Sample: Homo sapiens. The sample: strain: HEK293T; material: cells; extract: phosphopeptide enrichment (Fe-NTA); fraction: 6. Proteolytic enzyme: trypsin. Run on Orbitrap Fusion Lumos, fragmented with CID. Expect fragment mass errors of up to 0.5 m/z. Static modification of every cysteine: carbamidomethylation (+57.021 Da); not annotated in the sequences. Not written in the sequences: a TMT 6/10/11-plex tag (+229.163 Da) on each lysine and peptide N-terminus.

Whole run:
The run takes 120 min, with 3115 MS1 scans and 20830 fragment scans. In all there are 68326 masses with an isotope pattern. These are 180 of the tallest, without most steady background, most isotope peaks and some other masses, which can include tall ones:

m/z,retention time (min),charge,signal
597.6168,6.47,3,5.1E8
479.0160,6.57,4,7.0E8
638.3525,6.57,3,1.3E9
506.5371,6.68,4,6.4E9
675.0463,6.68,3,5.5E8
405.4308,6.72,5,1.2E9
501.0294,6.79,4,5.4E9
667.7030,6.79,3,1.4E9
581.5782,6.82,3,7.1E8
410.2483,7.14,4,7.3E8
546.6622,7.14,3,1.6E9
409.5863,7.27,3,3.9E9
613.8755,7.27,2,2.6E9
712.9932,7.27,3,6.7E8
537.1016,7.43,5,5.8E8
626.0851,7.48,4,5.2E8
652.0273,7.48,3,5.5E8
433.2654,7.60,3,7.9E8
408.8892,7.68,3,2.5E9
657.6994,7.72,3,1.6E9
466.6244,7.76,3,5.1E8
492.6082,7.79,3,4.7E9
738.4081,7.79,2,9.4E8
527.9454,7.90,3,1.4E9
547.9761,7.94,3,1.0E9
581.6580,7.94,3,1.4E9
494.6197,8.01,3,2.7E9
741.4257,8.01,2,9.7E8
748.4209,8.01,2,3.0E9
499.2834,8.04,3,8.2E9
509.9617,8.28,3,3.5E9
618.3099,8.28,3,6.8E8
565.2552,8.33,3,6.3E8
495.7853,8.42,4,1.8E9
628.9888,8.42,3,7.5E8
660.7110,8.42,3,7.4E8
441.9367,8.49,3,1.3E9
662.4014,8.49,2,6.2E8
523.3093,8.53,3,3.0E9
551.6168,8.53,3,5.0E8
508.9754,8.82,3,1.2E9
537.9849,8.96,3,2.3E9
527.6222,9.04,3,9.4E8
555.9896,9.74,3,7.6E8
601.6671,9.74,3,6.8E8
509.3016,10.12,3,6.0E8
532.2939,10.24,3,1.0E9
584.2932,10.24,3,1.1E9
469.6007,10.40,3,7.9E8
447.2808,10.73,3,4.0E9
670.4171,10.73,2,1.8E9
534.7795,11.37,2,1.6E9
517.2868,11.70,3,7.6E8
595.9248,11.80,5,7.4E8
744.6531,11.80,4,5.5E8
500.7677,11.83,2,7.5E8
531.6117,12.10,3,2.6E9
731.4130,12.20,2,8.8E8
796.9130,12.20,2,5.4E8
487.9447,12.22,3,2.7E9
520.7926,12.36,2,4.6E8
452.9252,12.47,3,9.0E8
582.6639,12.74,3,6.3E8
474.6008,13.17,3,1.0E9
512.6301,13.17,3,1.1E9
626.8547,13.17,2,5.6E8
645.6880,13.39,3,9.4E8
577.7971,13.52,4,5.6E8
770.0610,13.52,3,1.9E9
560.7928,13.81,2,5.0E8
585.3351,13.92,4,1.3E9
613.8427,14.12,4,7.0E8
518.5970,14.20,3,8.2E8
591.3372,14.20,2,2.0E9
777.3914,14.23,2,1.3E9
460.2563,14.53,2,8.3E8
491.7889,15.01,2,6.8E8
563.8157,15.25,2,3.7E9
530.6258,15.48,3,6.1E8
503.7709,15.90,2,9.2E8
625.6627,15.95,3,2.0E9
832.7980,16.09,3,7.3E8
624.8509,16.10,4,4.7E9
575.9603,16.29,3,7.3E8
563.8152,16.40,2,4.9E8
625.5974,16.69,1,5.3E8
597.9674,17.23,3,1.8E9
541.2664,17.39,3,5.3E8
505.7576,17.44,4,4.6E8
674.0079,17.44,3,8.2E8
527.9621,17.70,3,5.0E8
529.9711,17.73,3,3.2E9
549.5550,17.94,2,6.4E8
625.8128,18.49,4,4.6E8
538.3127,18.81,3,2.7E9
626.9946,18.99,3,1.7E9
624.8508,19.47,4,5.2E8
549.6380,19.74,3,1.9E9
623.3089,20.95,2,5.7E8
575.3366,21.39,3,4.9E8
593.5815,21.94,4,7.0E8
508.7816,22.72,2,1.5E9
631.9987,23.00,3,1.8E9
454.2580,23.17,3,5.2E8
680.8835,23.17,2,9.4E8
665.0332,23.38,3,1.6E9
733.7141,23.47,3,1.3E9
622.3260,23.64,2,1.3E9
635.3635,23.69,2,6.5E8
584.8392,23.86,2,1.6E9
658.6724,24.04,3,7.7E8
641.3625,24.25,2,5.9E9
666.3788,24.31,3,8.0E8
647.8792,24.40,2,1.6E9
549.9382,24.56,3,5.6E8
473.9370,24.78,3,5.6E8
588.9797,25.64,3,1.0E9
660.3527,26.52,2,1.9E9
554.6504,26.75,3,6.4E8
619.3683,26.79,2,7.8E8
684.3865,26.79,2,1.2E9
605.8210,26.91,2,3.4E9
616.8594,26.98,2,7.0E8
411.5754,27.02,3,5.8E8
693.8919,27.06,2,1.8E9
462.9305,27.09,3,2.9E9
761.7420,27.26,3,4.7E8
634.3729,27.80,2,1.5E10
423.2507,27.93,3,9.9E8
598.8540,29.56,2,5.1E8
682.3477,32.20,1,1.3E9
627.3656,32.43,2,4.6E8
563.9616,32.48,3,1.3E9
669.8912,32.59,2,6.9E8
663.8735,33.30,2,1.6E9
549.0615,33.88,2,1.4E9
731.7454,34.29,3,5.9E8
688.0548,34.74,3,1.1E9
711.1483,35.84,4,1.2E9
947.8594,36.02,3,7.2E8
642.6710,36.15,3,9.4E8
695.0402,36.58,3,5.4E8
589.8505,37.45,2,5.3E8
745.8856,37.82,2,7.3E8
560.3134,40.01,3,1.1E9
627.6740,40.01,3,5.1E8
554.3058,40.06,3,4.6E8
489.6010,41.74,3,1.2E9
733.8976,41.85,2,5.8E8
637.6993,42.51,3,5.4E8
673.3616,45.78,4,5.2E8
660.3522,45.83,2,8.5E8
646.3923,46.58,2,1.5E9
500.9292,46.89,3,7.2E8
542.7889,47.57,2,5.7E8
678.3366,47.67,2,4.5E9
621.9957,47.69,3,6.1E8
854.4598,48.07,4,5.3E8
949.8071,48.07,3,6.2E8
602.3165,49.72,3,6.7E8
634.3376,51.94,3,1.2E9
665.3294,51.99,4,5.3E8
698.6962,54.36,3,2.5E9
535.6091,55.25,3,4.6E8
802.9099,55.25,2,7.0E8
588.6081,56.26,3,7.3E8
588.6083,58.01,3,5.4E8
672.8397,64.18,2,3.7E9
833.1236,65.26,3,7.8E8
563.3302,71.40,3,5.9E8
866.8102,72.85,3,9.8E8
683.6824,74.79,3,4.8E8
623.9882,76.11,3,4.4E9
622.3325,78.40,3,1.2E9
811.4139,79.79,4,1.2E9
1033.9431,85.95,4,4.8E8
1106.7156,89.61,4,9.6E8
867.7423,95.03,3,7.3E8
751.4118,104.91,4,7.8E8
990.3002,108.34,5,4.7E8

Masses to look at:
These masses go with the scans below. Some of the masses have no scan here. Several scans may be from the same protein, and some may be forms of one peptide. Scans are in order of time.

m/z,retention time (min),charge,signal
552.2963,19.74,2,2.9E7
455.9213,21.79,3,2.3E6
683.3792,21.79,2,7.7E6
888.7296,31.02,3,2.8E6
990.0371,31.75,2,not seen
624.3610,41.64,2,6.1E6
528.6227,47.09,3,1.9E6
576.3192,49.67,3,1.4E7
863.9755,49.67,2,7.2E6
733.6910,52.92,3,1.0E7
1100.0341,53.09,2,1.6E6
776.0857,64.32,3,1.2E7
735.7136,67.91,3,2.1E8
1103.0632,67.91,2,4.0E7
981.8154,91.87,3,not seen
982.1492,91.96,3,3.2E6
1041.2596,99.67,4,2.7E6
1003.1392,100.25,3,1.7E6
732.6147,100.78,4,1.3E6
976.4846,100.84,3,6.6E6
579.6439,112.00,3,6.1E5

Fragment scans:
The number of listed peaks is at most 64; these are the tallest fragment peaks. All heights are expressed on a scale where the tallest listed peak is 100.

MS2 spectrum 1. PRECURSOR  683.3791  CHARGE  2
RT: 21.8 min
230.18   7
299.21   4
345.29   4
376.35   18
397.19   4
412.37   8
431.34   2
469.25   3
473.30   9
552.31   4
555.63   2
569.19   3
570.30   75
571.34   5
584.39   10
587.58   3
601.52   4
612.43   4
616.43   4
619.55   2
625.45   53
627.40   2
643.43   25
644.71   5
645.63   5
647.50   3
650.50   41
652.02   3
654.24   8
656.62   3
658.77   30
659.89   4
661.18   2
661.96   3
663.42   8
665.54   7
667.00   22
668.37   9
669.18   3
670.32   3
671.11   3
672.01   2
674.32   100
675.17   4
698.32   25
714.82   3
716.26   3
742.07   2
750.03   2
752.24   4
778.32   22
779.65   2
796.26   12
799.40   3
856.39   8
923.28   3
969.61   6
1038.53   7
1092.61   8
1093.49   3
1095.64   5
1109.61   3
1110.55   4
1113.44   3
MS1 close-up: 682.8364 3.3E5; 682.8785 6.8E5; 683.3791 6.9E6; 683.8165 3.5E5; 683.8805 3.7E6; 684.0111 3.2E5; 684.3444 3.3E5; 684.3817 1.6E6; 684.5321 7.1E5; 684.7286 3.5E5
Fragment assignments:
376.35	y1
473.30	y2
570.30	y3
799.40	y5
856.39	y6
969.61	y7
397.19	b1
668.37	b4
796.26	b5
552.31	y3-H2O
412.37	b2-H3PO4
469.25	b3-H3PO4
778.32	b5-H2O
698.32	y4 or b5-H3PO4
674.32	prec-H2O++
571.34	y3 iso1
669.18	b4 iso1
Matches: {"S[Phospho]LGTQPPK": 0.99}

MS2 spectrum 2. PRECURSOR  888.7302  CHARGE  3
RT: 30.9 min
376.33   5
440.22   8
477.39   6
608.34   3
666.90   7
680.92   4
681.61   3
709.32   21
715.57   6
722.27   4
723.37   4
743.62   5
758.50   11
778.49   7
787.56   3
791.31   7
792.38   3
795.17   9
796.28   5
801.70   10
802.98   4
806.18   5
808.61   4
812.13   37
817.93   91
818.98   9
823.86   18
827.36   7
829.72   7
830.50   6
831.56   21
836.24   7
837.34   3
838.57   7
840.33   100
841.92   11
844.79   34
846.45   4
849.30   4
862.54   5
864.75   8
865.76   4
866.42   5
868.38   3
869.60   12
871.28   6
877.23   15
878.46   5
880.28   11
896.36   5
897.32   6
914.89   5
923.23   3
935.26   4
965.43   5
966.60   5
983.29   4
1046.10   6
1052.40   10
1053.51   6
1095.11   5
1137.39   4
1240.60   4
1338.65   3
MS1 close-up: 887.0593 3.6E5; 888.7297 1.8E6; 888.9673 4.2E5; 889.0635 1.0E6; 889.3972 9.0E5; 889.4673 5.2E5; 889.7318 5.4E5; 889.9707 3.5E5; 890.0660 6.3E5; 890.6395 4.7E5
Fragment assignments:
376.33	y1
477.39	y2
608.34	y3
722.27	y4
709.32	y10++
795.17	b5
896.36	b6
680.92	b10++
914.89	b14++
778.49	b5-NH3
1052.40	b8-H3PO4
715.57	b11-H3PO4++
801.70	b13-H3PO4++
923.23	b15-H3PO4++
796.28	b5 iso1
1053.51	b8-H3PO4 iso1
Matches: {"HNSNITSS[Phospho]PLS[Phospho]GDENNMTK": 0.85, "HNSNITS[Phospho]SPLS[Phospho]GDENNMTK": 0.05}
The doubt is over which residue is modified.

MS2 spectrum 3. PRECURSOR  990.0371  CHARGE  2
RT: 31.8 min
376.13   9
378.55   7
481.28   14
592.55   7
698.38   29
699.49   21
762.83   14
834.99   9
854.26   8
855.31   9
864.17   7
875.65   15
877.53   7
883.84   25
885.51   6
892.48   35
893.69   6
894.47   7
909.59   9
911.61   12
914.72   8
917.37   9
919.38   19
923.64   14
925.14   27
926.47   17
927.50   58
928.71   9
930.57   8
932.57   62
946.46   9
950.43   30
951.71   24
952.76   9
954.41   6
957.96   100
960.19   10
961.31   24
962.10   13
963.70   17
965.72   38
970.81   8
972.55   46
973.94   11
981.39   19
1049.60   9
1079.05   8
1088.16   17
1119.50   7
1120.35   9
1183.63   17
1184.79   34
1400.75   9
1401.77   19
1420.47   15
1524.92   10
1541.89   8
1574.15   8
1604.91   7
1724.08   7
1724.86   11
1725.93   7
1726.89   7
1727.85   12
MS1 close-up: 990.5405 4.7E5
Fragment assignments:
376.13	y1
930.57	y6
1183.63	y8
592.55	y8++
1049.60	b8
698.38	b6-H3PO4
951.71	b8-H3PO4
952.76	b8-H3PO4 iso1
Matches: {"SIGAAS[Phospho]PRPQSLEK": 0.85, "S[Phospho]IGAASPRPQSLEK": 0.05}
The doubt is over which residue is modified.

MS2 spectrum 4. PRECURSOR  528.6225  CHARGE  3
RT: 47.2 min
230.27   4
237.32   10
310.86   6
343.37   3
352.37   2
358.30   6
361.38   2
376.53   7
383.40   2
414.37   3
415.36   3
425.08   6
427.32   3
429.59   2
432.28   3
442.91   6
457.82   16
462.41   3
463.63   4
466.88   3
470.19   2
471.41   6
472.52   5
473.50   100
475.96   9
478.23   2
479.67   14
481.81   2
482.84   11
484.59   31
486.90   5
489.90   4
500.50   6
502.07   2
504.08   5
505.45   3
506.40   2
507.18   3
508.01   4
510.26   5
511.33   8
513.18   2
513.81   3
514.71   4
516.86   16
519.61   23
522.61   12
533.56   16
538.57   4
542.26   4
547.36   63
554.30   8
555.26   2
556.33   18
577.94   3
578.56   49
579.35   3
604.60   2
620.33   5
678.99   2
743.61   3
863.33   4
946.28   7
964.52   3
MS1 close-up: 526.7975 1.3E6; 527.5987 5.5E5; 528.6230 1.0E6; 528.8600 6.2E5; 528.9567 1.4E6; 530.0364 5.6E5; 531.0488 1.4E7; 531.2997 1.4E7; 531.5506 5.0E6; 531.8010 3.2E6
Fragment assignments:
376.53	y1
473.50	y2
237.32	y2++
361.38	y4++
466.88	y6++
343.37	b1
471.41	b2
964.52	b6
482.84	b6++
457.82	y6-H2O++
554.30	b3-H3PO4
383.40	b5-H3PO4++
547.36	b7-H2O++
555.26	b3-H3PO4 iso1
Matches: {"LQT[Phospho]PNTFPK": 0.99}

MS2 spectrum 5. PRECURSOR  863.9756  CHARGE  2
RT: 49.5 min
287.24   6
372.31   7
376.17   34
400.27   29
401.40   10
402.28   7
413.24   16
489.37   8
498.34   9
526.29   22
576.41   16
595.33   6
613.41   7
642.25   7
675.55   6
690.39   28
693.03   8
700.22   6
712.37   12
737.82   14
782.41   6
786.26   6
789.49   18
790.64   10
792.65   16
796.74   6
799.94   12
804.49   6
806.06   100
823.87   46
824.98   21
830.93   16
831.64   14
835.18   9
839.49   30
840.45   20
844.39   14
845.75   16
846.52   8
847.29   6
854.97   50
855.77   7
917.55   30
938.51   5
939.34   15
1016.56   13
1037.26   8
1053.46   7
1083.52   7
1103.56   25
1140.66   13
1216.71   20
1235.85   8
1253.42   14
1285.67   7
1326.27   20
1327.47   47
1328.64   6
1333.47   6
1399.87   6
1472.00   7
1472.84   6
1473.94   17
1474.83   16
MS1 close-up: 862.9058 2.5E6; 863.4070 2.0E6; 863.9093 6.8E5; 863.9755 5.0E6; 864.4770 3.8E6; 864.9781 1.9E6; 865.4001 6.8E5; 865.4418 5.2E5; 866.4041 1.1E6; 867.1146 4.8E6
Fragment assignments:
376.17	y1
489.37	y2
576.41	y3
690.39	y4
789.49	y5
917.55	y6
1016.56	y7
1103.56	y8
1216.71	y9
287.24	b1
938.51	b7
1285.67	y10-H3PO4
413.24	b3-H3PO4
526.29	b4-H3PO4
613.41	b5-H3PO4
712.37	b6-H3PO4
1053.46	b9-H3PO4
1140.66	b10-H3PO4
782.41	a6
854.97	prec-H2O++
790.64	y5 iso1
Matches: {"GGS[Phospho]ISVQVNSIK": 0.99}

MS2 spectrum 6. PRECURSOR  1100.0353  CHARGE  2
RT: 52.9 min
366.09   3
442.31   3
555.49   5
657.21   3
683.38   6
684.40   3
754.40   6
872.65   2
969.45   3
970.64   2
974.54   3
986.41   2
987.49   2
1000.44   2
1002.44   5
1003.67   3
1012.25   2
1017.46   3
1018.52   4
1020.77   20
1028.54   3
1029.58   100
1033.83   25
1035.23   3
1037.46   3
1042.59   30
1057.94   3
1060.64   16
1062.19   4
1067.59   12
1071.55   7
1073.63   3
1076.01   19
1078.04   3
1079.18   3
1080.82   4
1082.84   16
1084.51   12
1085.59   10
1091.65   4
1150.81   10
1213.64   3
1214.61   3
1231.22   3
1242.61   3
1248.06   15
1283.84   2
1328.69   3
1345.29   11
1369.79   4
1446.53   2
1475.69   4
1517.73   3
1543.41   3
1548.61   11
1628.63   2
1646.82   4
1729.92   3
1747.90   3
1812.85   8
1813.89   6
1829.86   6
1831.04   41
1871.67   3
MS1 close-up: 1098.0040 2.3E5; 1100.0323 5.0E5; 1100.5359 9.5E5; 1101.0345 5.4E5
Fragment assignments:
986.41	y8
442.31	b2
555.49	b3
683.38	b4
754.40	b5
1084.51	b8
1213.64	b9
1017.46	y9-H3PO4
1067.59	b8-NH3
1628.63	b13-NH3
1729.92	b14-NH3
1829.86	b15-H3PO4
1085.59	b8 iso1
1214.61	b9 iso1
Matches: {"VLLQASQDENFGNTT[Phospho]PR": 0.80, "VLLQASQDENFGNT[Phospho]TPR": 0.10}
The doubt is over which residue is modified.

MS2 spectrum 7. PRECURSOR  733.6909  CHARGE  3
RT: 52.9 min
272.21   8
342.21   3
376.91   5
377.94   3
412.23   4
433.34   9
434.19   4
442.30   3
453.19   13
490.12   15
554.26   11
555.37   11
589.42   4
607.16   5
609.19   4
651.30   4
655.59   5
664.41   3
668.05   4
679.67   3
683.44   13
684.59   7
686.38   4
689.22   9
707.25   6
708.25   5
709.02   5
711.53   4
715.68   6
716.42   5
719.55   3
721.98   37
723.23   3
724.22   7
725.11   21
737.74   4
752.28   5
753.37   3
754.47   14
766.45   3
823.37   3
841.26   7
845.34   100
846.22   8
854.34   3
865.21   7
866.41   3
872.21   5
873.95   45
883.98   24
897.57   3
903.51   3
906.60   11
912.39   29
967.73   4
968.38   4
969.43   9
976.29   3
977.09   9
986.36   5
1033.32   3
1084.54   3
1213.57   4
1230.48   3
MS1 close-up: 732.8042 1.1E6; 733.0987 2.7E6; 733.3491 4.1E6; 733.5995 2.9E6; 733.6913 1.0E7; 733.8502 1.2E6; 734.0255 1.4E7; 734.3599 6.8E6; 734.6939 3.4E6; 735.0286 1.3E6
Fragment assignments:
272.21	y2
453.19	y3
554.26	y4
725.11	y6
872.21	y7
986.36	y8
1230.48	y10
442.30	b2
555.37	b3
683.44	b4
754.47	b5
969.43	b7
1084.54	b8
1213.57	b9
664.41	b10++
766.45	b12++
873.95	b14++
707.25	y6-H2O
854.34	y7-H2O
684.59	b4 iso1
Matches: {"VLLQASQDENFGNTT[Phospho]PR": 0.95}

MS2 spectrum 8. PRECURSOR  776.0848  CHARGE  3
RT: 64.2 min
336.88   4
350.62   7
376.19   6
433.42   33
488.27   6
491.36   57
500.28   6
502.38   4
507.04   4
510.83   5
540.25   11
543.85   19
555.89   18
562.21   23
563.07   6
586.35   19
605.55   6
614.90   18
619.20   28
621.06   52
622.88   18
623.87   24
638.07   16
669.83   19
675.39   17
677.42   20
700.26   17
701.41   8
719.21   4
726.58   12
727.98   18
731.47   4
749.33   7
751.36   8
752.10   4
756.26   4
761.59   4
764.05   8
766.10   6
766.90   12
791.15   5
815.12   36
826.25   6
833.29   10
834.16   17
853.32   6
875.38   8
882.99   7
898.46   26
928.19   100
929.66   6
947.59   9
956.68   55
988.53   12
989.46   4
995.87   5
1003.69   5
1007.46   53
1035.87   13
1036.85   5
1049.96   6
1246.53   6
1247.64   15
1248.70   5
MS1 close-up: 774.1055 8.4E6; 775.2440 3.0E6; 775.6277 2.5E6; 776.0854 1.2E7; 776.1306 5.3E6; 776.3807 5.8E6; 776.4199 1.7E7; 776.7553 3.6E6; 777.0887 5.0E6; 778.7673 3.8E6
Fragment assignments:
376.19	y1
433.42	y2
562.21	y3
675.39	y4
875.38	y6
988.53	y7
1247.64	y10
700.26	b2
540.25	b5++
669.83	b8++
726.58	b9++
791.15	b10++
882.99	b12++
491.36	b5-H3PO4++
621.06	b8-H3PO4++
677.42	b9-H3PO4++
834.16	b12-H3PO4++
898.46	b13-H3PO4++
947.59	b13++ or b4-NH3
563.07	y3 iso1
701.41	b2 iso1
989.46	y7 iso1
1248.70	y10 iso1
Matches: {"KLPS[Phospho]DSGDLEALEGK": 0.90, "KLPSDS[Phospho]GDLEALEGK": 0.10}
The doubt is over which residue is modified.

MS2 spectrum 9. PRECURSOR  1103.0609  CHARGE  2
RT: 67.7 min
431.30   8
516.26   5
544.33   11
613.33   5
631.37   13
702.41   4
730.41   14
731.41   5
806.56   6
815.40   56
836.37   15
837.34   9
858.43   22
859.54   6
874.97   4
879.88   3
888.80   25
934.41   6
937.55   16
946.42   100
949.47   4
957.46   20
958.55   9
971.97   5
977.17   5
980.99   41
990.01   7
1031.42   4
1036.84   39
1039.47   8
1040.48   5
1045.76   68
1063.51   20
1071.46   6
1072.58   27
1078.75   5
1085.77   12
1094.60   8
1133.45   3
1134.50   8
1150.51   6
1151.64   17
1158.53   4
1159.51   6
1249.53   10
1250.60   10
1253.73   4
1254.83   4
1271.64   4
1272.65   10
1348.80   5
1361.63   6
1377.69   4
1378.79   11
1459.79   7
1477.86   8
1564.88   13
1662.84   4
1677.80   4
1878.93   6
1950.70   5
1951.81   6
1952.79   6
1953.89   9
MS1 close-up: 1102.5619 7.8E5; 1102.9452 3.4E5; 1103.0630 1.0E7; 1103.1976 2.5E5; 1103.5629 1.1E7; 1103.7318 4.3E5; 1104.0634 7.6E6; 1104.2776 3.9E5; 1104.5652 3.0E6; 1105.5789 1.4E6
Fragment assignments:
934.41	y5
1134.50	y7
431.30	b3
544.33	b4
631.37	b5
730.41	b6
858.43	b7
957.46	b8
1071.46	b9
1158.53	b10
1271.64	b11
815.40	b12++
888.80	b13++
946.42	b14++
836.37	y5-H3PO4
949.47	y6-H3PO4
1150.51	y8-H3PO4
1249.53	y9-H3PO4
1377.69	y10-H3PO4
613.33	b5-H2O
1253.73	b11-H2O
980.99	b15-H3PO4++
516.26	a4
702.41	a6
731.41	b6 iso1
837.34	y5-H3PO4 iso1
859.54	b7 iso1
958.55	b8 iso1
1250.60	y9-H3PO4 iso1
Matches: {"GGSISVQVNSIKFDS[Phospho]E": 0.99}

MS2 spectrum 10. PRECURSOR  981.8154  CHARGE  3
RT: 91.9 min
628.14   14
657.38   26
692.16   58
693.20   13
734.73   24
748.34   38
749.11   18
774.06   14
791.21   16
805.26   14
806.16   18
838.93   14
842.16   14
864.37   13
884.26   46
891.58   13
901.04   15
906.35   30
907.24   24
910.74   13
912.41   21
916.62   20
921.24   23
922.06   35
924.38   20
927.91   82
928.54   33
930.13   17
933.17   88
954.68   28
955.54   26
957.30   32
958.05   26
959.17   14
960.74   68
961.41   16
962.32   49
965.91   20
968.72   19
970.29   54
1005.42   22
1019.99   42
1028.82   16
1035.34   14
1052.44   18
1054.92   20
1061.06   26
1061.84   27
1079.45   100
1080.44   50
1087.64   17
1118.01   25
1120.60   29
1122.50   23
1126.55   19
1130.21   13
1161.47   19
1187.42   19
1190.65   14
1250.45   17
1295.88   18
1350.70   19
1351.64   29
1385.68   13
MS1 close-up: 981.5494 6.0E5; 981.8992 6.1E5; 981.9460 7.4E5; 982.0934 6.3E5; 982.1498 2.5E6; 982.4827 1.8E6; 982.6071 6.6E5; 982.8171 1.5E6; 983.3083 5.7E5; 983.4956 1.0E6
Fragment assignments:
692.16	y6
805.26	y7
906.35	y8
1005.42	y9
1120.60	y10
1350.70	y12
884.26	y15++
933.17	y16++
1079.45	b8
657.38	b10++
912.41	b14++
1126.55	b18++
748.34	b12-H3PO4++
970.29	b15++ or b16-H3PO4++
693.20	y6 iso1
1080.44	b8 iso1
Matches: {"SGLFTNTEPHS[Phospho]ITEDVTISAVM[Oxidation]LR": 0.80, "SGLFTNTEPHSIT[Phospho]EDVTISAVM[Oxidation]LR": 0.05}
The doubt is over which residue is modified.

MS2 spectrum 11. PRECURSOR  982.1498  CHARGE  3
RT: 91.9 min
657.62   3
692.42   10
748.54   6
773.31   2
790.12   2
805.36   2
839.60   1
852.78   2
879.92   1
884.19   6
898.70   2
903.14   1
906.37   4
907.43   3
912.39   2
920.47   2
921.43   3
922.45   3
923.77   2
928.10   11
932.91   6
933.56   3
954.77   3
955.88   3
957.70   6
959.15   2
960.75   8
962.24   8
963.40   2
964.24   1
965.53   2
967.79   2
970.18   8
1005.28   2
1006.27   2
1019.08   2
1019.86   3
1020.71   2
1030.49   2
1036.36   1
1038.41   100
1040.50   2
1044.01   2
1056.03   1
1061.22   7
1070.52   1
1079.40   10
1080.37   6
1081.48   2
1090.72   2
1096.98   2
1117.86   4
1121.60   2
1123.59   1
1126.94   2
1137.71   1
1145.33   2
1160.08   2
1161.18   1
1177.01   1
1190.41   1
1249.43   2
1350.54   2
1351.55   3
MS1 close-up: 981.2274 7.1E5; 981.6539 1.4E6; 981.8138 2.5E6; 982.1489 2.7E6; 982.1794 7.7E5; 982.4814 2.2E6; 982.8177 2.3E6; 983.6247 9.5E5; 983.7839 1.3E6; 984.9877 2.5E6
Fragment assignments:
692.42	y6
906.37	y8
932.91	y16++
1079.40	b8
912.39	b14++
748.54	b12-H3PO4++
907.43	y8 iso1
1080.37	b8 iso1
Matches: {"SGLFTNTEPHS[Phospho]ITEDVTISAVM[Oxidation]LR with an M+1 precursor": 0.70, "SGLFTNTEPHSIT[Phospho]EDVTISAVM[Oxidation]LR with an M+1 precursor": 0.10}
The doubt is over which residue is modified.

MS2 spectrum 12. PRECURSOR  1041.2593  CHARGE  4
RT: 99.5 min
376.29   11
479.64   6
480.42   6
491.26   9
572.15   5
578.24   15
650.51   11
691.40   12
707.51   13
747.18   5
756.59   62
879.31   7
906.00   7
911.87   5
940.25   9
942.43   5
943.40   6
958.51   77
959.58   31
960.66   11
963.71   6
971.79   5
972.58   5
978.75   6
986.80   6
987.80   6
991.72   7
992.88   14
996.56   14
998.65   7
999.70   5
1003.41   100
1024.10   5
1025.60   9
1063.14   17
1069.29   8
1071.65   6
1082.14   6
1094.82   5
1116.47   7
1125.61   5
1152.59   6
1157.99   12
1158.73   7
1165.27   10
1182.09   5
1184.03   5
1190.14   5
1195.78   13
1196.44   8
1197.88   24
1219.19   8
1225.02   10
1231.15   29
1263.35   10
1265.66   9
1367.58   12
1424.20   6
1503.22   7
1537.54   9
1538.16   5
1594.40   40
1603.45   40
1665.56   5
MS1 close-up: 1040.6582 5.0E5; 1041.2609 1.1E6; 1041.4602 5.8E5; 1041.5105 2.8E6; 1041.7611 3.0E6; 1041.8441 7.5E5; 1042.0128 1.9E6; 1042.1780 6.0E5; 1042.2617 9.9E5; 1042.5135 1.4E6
Fragment assignments:
376.29	y1
491.26	y2
578.24	y3
691.40	y4
958.51	y7
1071.65	y8
1158.73	y9
987.80	y18++
756.59	b10++
1094.82	b17++
1367.58	b23++
650.51	b9-H3PO4++
707.51	b10-H3PO4++
1225.02	b21-H3PO4++
1537.54	b27-H2O++ or b27-NH3++
959.58	y7 iso1
Matches: {"KGDGTQNS[Phospho]ANPS[Phospho]PSGGDSALSGELSASLPGLLSDK": 0.25, "KGDGT[Phospho]QNSANPS[Phospho]PSGGDSALSGELSASLPGLLSDK": 0.15, "KGDGTQNS[Phospho]ANPSPS[Phospho]GGDSALSGELSASLPGLLSDK": 0.10, "KGDGT[Phospho]QNSANPSPS[Phospho]GGDSALSGELSASLPGLLSDK": 0.05}
The doubt is over which residue is modified.

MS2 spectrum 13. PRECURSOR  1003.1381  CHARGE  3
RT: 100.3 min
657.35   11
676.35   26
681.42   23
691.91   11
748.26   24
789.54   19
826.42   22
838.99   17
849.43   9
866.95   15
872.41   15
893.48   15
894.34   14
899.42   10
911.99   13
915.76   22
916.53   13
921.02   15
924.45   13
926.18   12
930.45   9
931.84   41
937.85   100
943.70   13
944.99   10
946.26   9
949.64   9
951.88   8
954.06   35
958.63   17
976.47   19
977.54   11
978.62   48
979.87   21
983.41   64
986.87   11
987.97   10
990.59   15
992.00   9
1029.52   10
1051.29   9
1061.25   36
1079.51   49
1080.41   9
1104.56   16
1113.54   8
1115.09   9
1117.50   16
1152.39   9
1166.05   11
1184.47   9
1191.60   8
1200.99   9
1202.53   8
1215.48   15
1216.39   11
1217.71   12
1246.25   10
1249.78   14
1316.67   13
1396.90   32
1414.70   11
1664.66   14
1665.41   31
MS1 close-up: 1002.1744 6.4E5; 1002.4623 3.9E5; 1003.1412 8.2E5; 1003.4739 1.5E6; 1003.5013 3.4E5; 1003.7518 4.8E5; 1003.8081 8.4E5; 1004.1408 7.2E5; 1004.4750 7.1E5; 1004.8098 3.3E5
Fragment assignments:
676.35	y6
789.54	y7
1184.47	y10
1414.70	y12
1029.52	y17++
849.43	b6
1079.51	b8
872.41	y8-H3PO4
1215.48	y11-H3PO4
1316.67	y12-H3PO4
691.91	b11-H3PO4++
921.02	b15-H3PO4++
1061.25	b17-H3PO4++
1117.50	b18-H3PO4++
657.35	b10++ or y11++
838.99	b13-H2O++ or y14-H2O++
1080.41	b8 iso1
1216.39	y11-H3PO4 iso1
Matches: {"SGLFTNTEPHS[Phospho]ITEDVT[Phospho]ISAVMLR": 0.80, "SGLFTNTEPHS[Phospho]IT[Phospho]EDVTISAVMLR": 0.15}
The doubt is over which residue is modified.

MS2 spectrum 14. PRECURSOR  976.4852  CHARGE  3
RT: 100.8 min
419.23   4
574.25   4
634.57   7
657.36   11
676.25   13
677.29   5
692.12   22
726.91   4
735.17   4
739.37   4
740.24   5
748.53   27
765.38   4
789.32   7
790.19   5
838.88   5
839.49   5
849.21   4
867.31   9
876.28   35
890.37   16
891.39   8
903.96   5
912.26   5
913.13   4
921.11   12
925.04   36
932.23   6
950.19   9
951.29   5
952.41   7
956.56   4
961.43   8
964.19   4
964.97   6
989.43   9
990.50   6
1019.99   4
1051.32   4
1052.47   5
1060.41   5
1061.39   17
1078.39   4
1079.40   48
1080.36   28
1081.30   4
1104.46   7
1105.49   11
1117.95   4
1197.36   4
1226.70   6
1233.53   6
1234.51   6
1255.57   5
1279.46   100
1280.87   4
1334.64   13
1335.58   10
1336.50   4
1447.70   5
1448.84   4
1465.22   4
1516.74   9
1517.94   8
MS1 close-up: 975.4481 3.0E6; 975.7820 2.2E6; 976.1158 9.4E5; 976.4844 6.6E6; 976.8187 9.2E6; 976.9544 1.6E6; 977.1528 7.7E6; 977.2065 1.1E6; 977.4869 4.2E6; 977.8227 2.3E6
Fragment assignments:
419.23	y3
676.25	y6
789.32	y7
890.37	y8
989.43	y9
1104.46	y10
1233.53	y11
1334.64	y12
1447.70	y13
876.28	y15++
925.04	y16++
735.17	b5
849.21	b6
1079.40	b8
657.36	b10++
912.26	b14++
1516.74	y14-H3PO4
867.31	y15-H2O++
692.12	b11-H3PO4++
748.53	b12-H3PO4++
921.11	b15-H3PO4++
961.43	b15-NH3++ or b15-H2O++
677.29	y6 iso1
891.39	y8 iso1
990.50	y9 iso1
1080.36	b8 iso1
1335.58	y12 iso1
1448.84	y13 iso1
1517.94	y14-H3PO4 iso1
Matches: {"SGLFTNTEPHS[Phospho]ITEDVTISAVMLR": 0.98}

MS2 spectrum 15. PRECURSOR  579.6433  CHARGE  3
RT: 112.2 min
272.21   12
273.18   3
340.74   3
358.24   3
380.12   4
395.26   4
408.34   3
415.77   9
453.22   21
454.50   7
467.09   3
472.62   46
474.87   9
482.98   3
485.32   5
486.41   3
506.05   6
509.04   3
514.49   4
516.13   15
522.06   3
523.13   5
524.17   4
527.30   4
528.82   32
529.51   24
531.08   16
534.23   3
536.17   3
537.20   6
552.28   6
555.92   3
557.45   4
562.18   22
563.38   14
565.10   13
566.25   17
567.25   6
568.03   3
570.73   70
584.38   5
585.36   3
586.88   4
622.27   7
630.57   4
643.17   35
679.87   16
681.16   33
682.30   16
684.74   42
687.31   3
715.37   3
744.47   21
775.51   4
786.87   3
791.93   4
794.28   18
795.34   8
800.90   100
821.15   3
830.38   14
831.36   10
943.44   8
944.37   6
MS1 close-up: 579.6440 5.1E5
Fragment assignments:
272.21	y2
453.22	y3
566.25	y4
681.16	y5
794.28	y6
485.32	b3
584.38	b4
715.37	b5
830.38	b6
415.77	b6++
943.44	b7
472.62	b7++
528.82	b8++
643.17	b10++
684.74	b11-H3PO4++
567.25	y4 iso1
585.36	b4 iso1
682.30	y5 iso1
795.34	y6 iso1
831.36	b6 iso1
Matches: {"AALVMDLIDLT[Phospho]PR": 0.90}

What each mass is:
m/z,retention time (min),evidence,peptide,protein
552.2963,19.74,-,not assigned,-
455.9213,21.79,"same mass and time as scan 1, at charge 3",S[Phospho]LGTQPPK,NOLC1
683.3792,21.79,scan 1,S[Phospho]LGTQPPK,NOLC1
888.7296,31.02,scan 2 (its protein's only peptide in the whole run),HNSNITSS[Phospho]PLS[Phospho]GDENNMTK (site uncertain),ARHGAP11A (rests on one peptide)
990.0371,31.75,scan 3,SIGAAS[Phospho]PRPQSLEK (site uncertain),NSD1
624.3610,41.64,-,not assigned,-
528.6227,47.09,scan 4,LQT[Phospho]PNTFPK,NOLC1
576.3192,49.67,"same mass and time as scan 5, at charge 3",GGS[Phospho]ISVQVNSIK,NOLC1
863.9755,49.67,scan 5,GGS[Phospho]ISVQVNSIK,NOLC1
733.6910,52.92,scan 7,VLLQASQDENFGNTT[Phospho]PR,NUP107
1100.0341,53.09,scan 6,VLLQASQDENFGNTT[Phospho]PR (site uncertain),NUP107
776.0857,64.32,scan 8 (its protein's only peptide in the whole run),KLPS[Phospho]DSGDLEALEGK (site uncertain),NEMF (rests on one peptide)
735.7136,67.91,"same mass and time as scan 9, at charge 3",GGSISVQVNSIKFDS[Phospho]E,NOLC1
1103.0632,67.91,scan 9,GGSISVQVNSIKFDS[Phospho]E,NOLC1
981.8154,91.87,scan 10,SGLFTNTEPHS[Phospho]ITEDVTISAVM[Oxidation]LR (site uncertain),NUP107
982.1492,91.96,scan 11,SGLFTNTEPHS[Phospho]ITEDVTISAVM[Oxidation]LR with an M+1 precursor (uncertain),"NUP107, if the peptide is right"
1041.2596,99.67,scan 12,KGDGTQNS[Phospho]ANPS[Phospho]PSGGDSALSGELSASLPGLLSDK (only a guess),"NSD1, if the peptide is right"
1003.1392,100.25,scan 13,SGLFTNTEPHS[Phospho]ITEDVT[Phospho]ISAVMLR (site uncertain),NUP107
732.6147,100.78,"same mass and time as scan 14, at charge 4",SGLFTNTEPHS[Phospho]ITEDVTISAVMLR,NUP107
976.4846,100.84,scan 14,SGLFTNTEPHS[Phospho]ITEDVTISAVMLR,NUP107
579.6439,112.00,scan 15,AALVMDLIDLT[Phospho]PR,NSD1

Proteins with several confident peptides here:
- Scans 1, 4, 5 and 9: 4 peptides of Nucleolar and coiled-body phosphoprotein 1 (NOLC1, Q14978). These scans cover residues 303-310, 605-613 and 684-699 of its 699 residues.
- Scans 3 and 15: 2 peptides of Histone-lysine N-methyltransferase, H3 lysine-36 specific (NSD1, Q96L73). These scans cover residues 2364-2377 and 2452-2464 of its 2696 residues. Scan 12 may belong here too.
- Scans 6, 7, 10, 13 and 14: 2 peptides of Nuclear pore complex protein Nup107 (NUP107, P57740). These scans cover residues 32-48 and 119-142 of its 925 residues. Scan 11 may belong here too.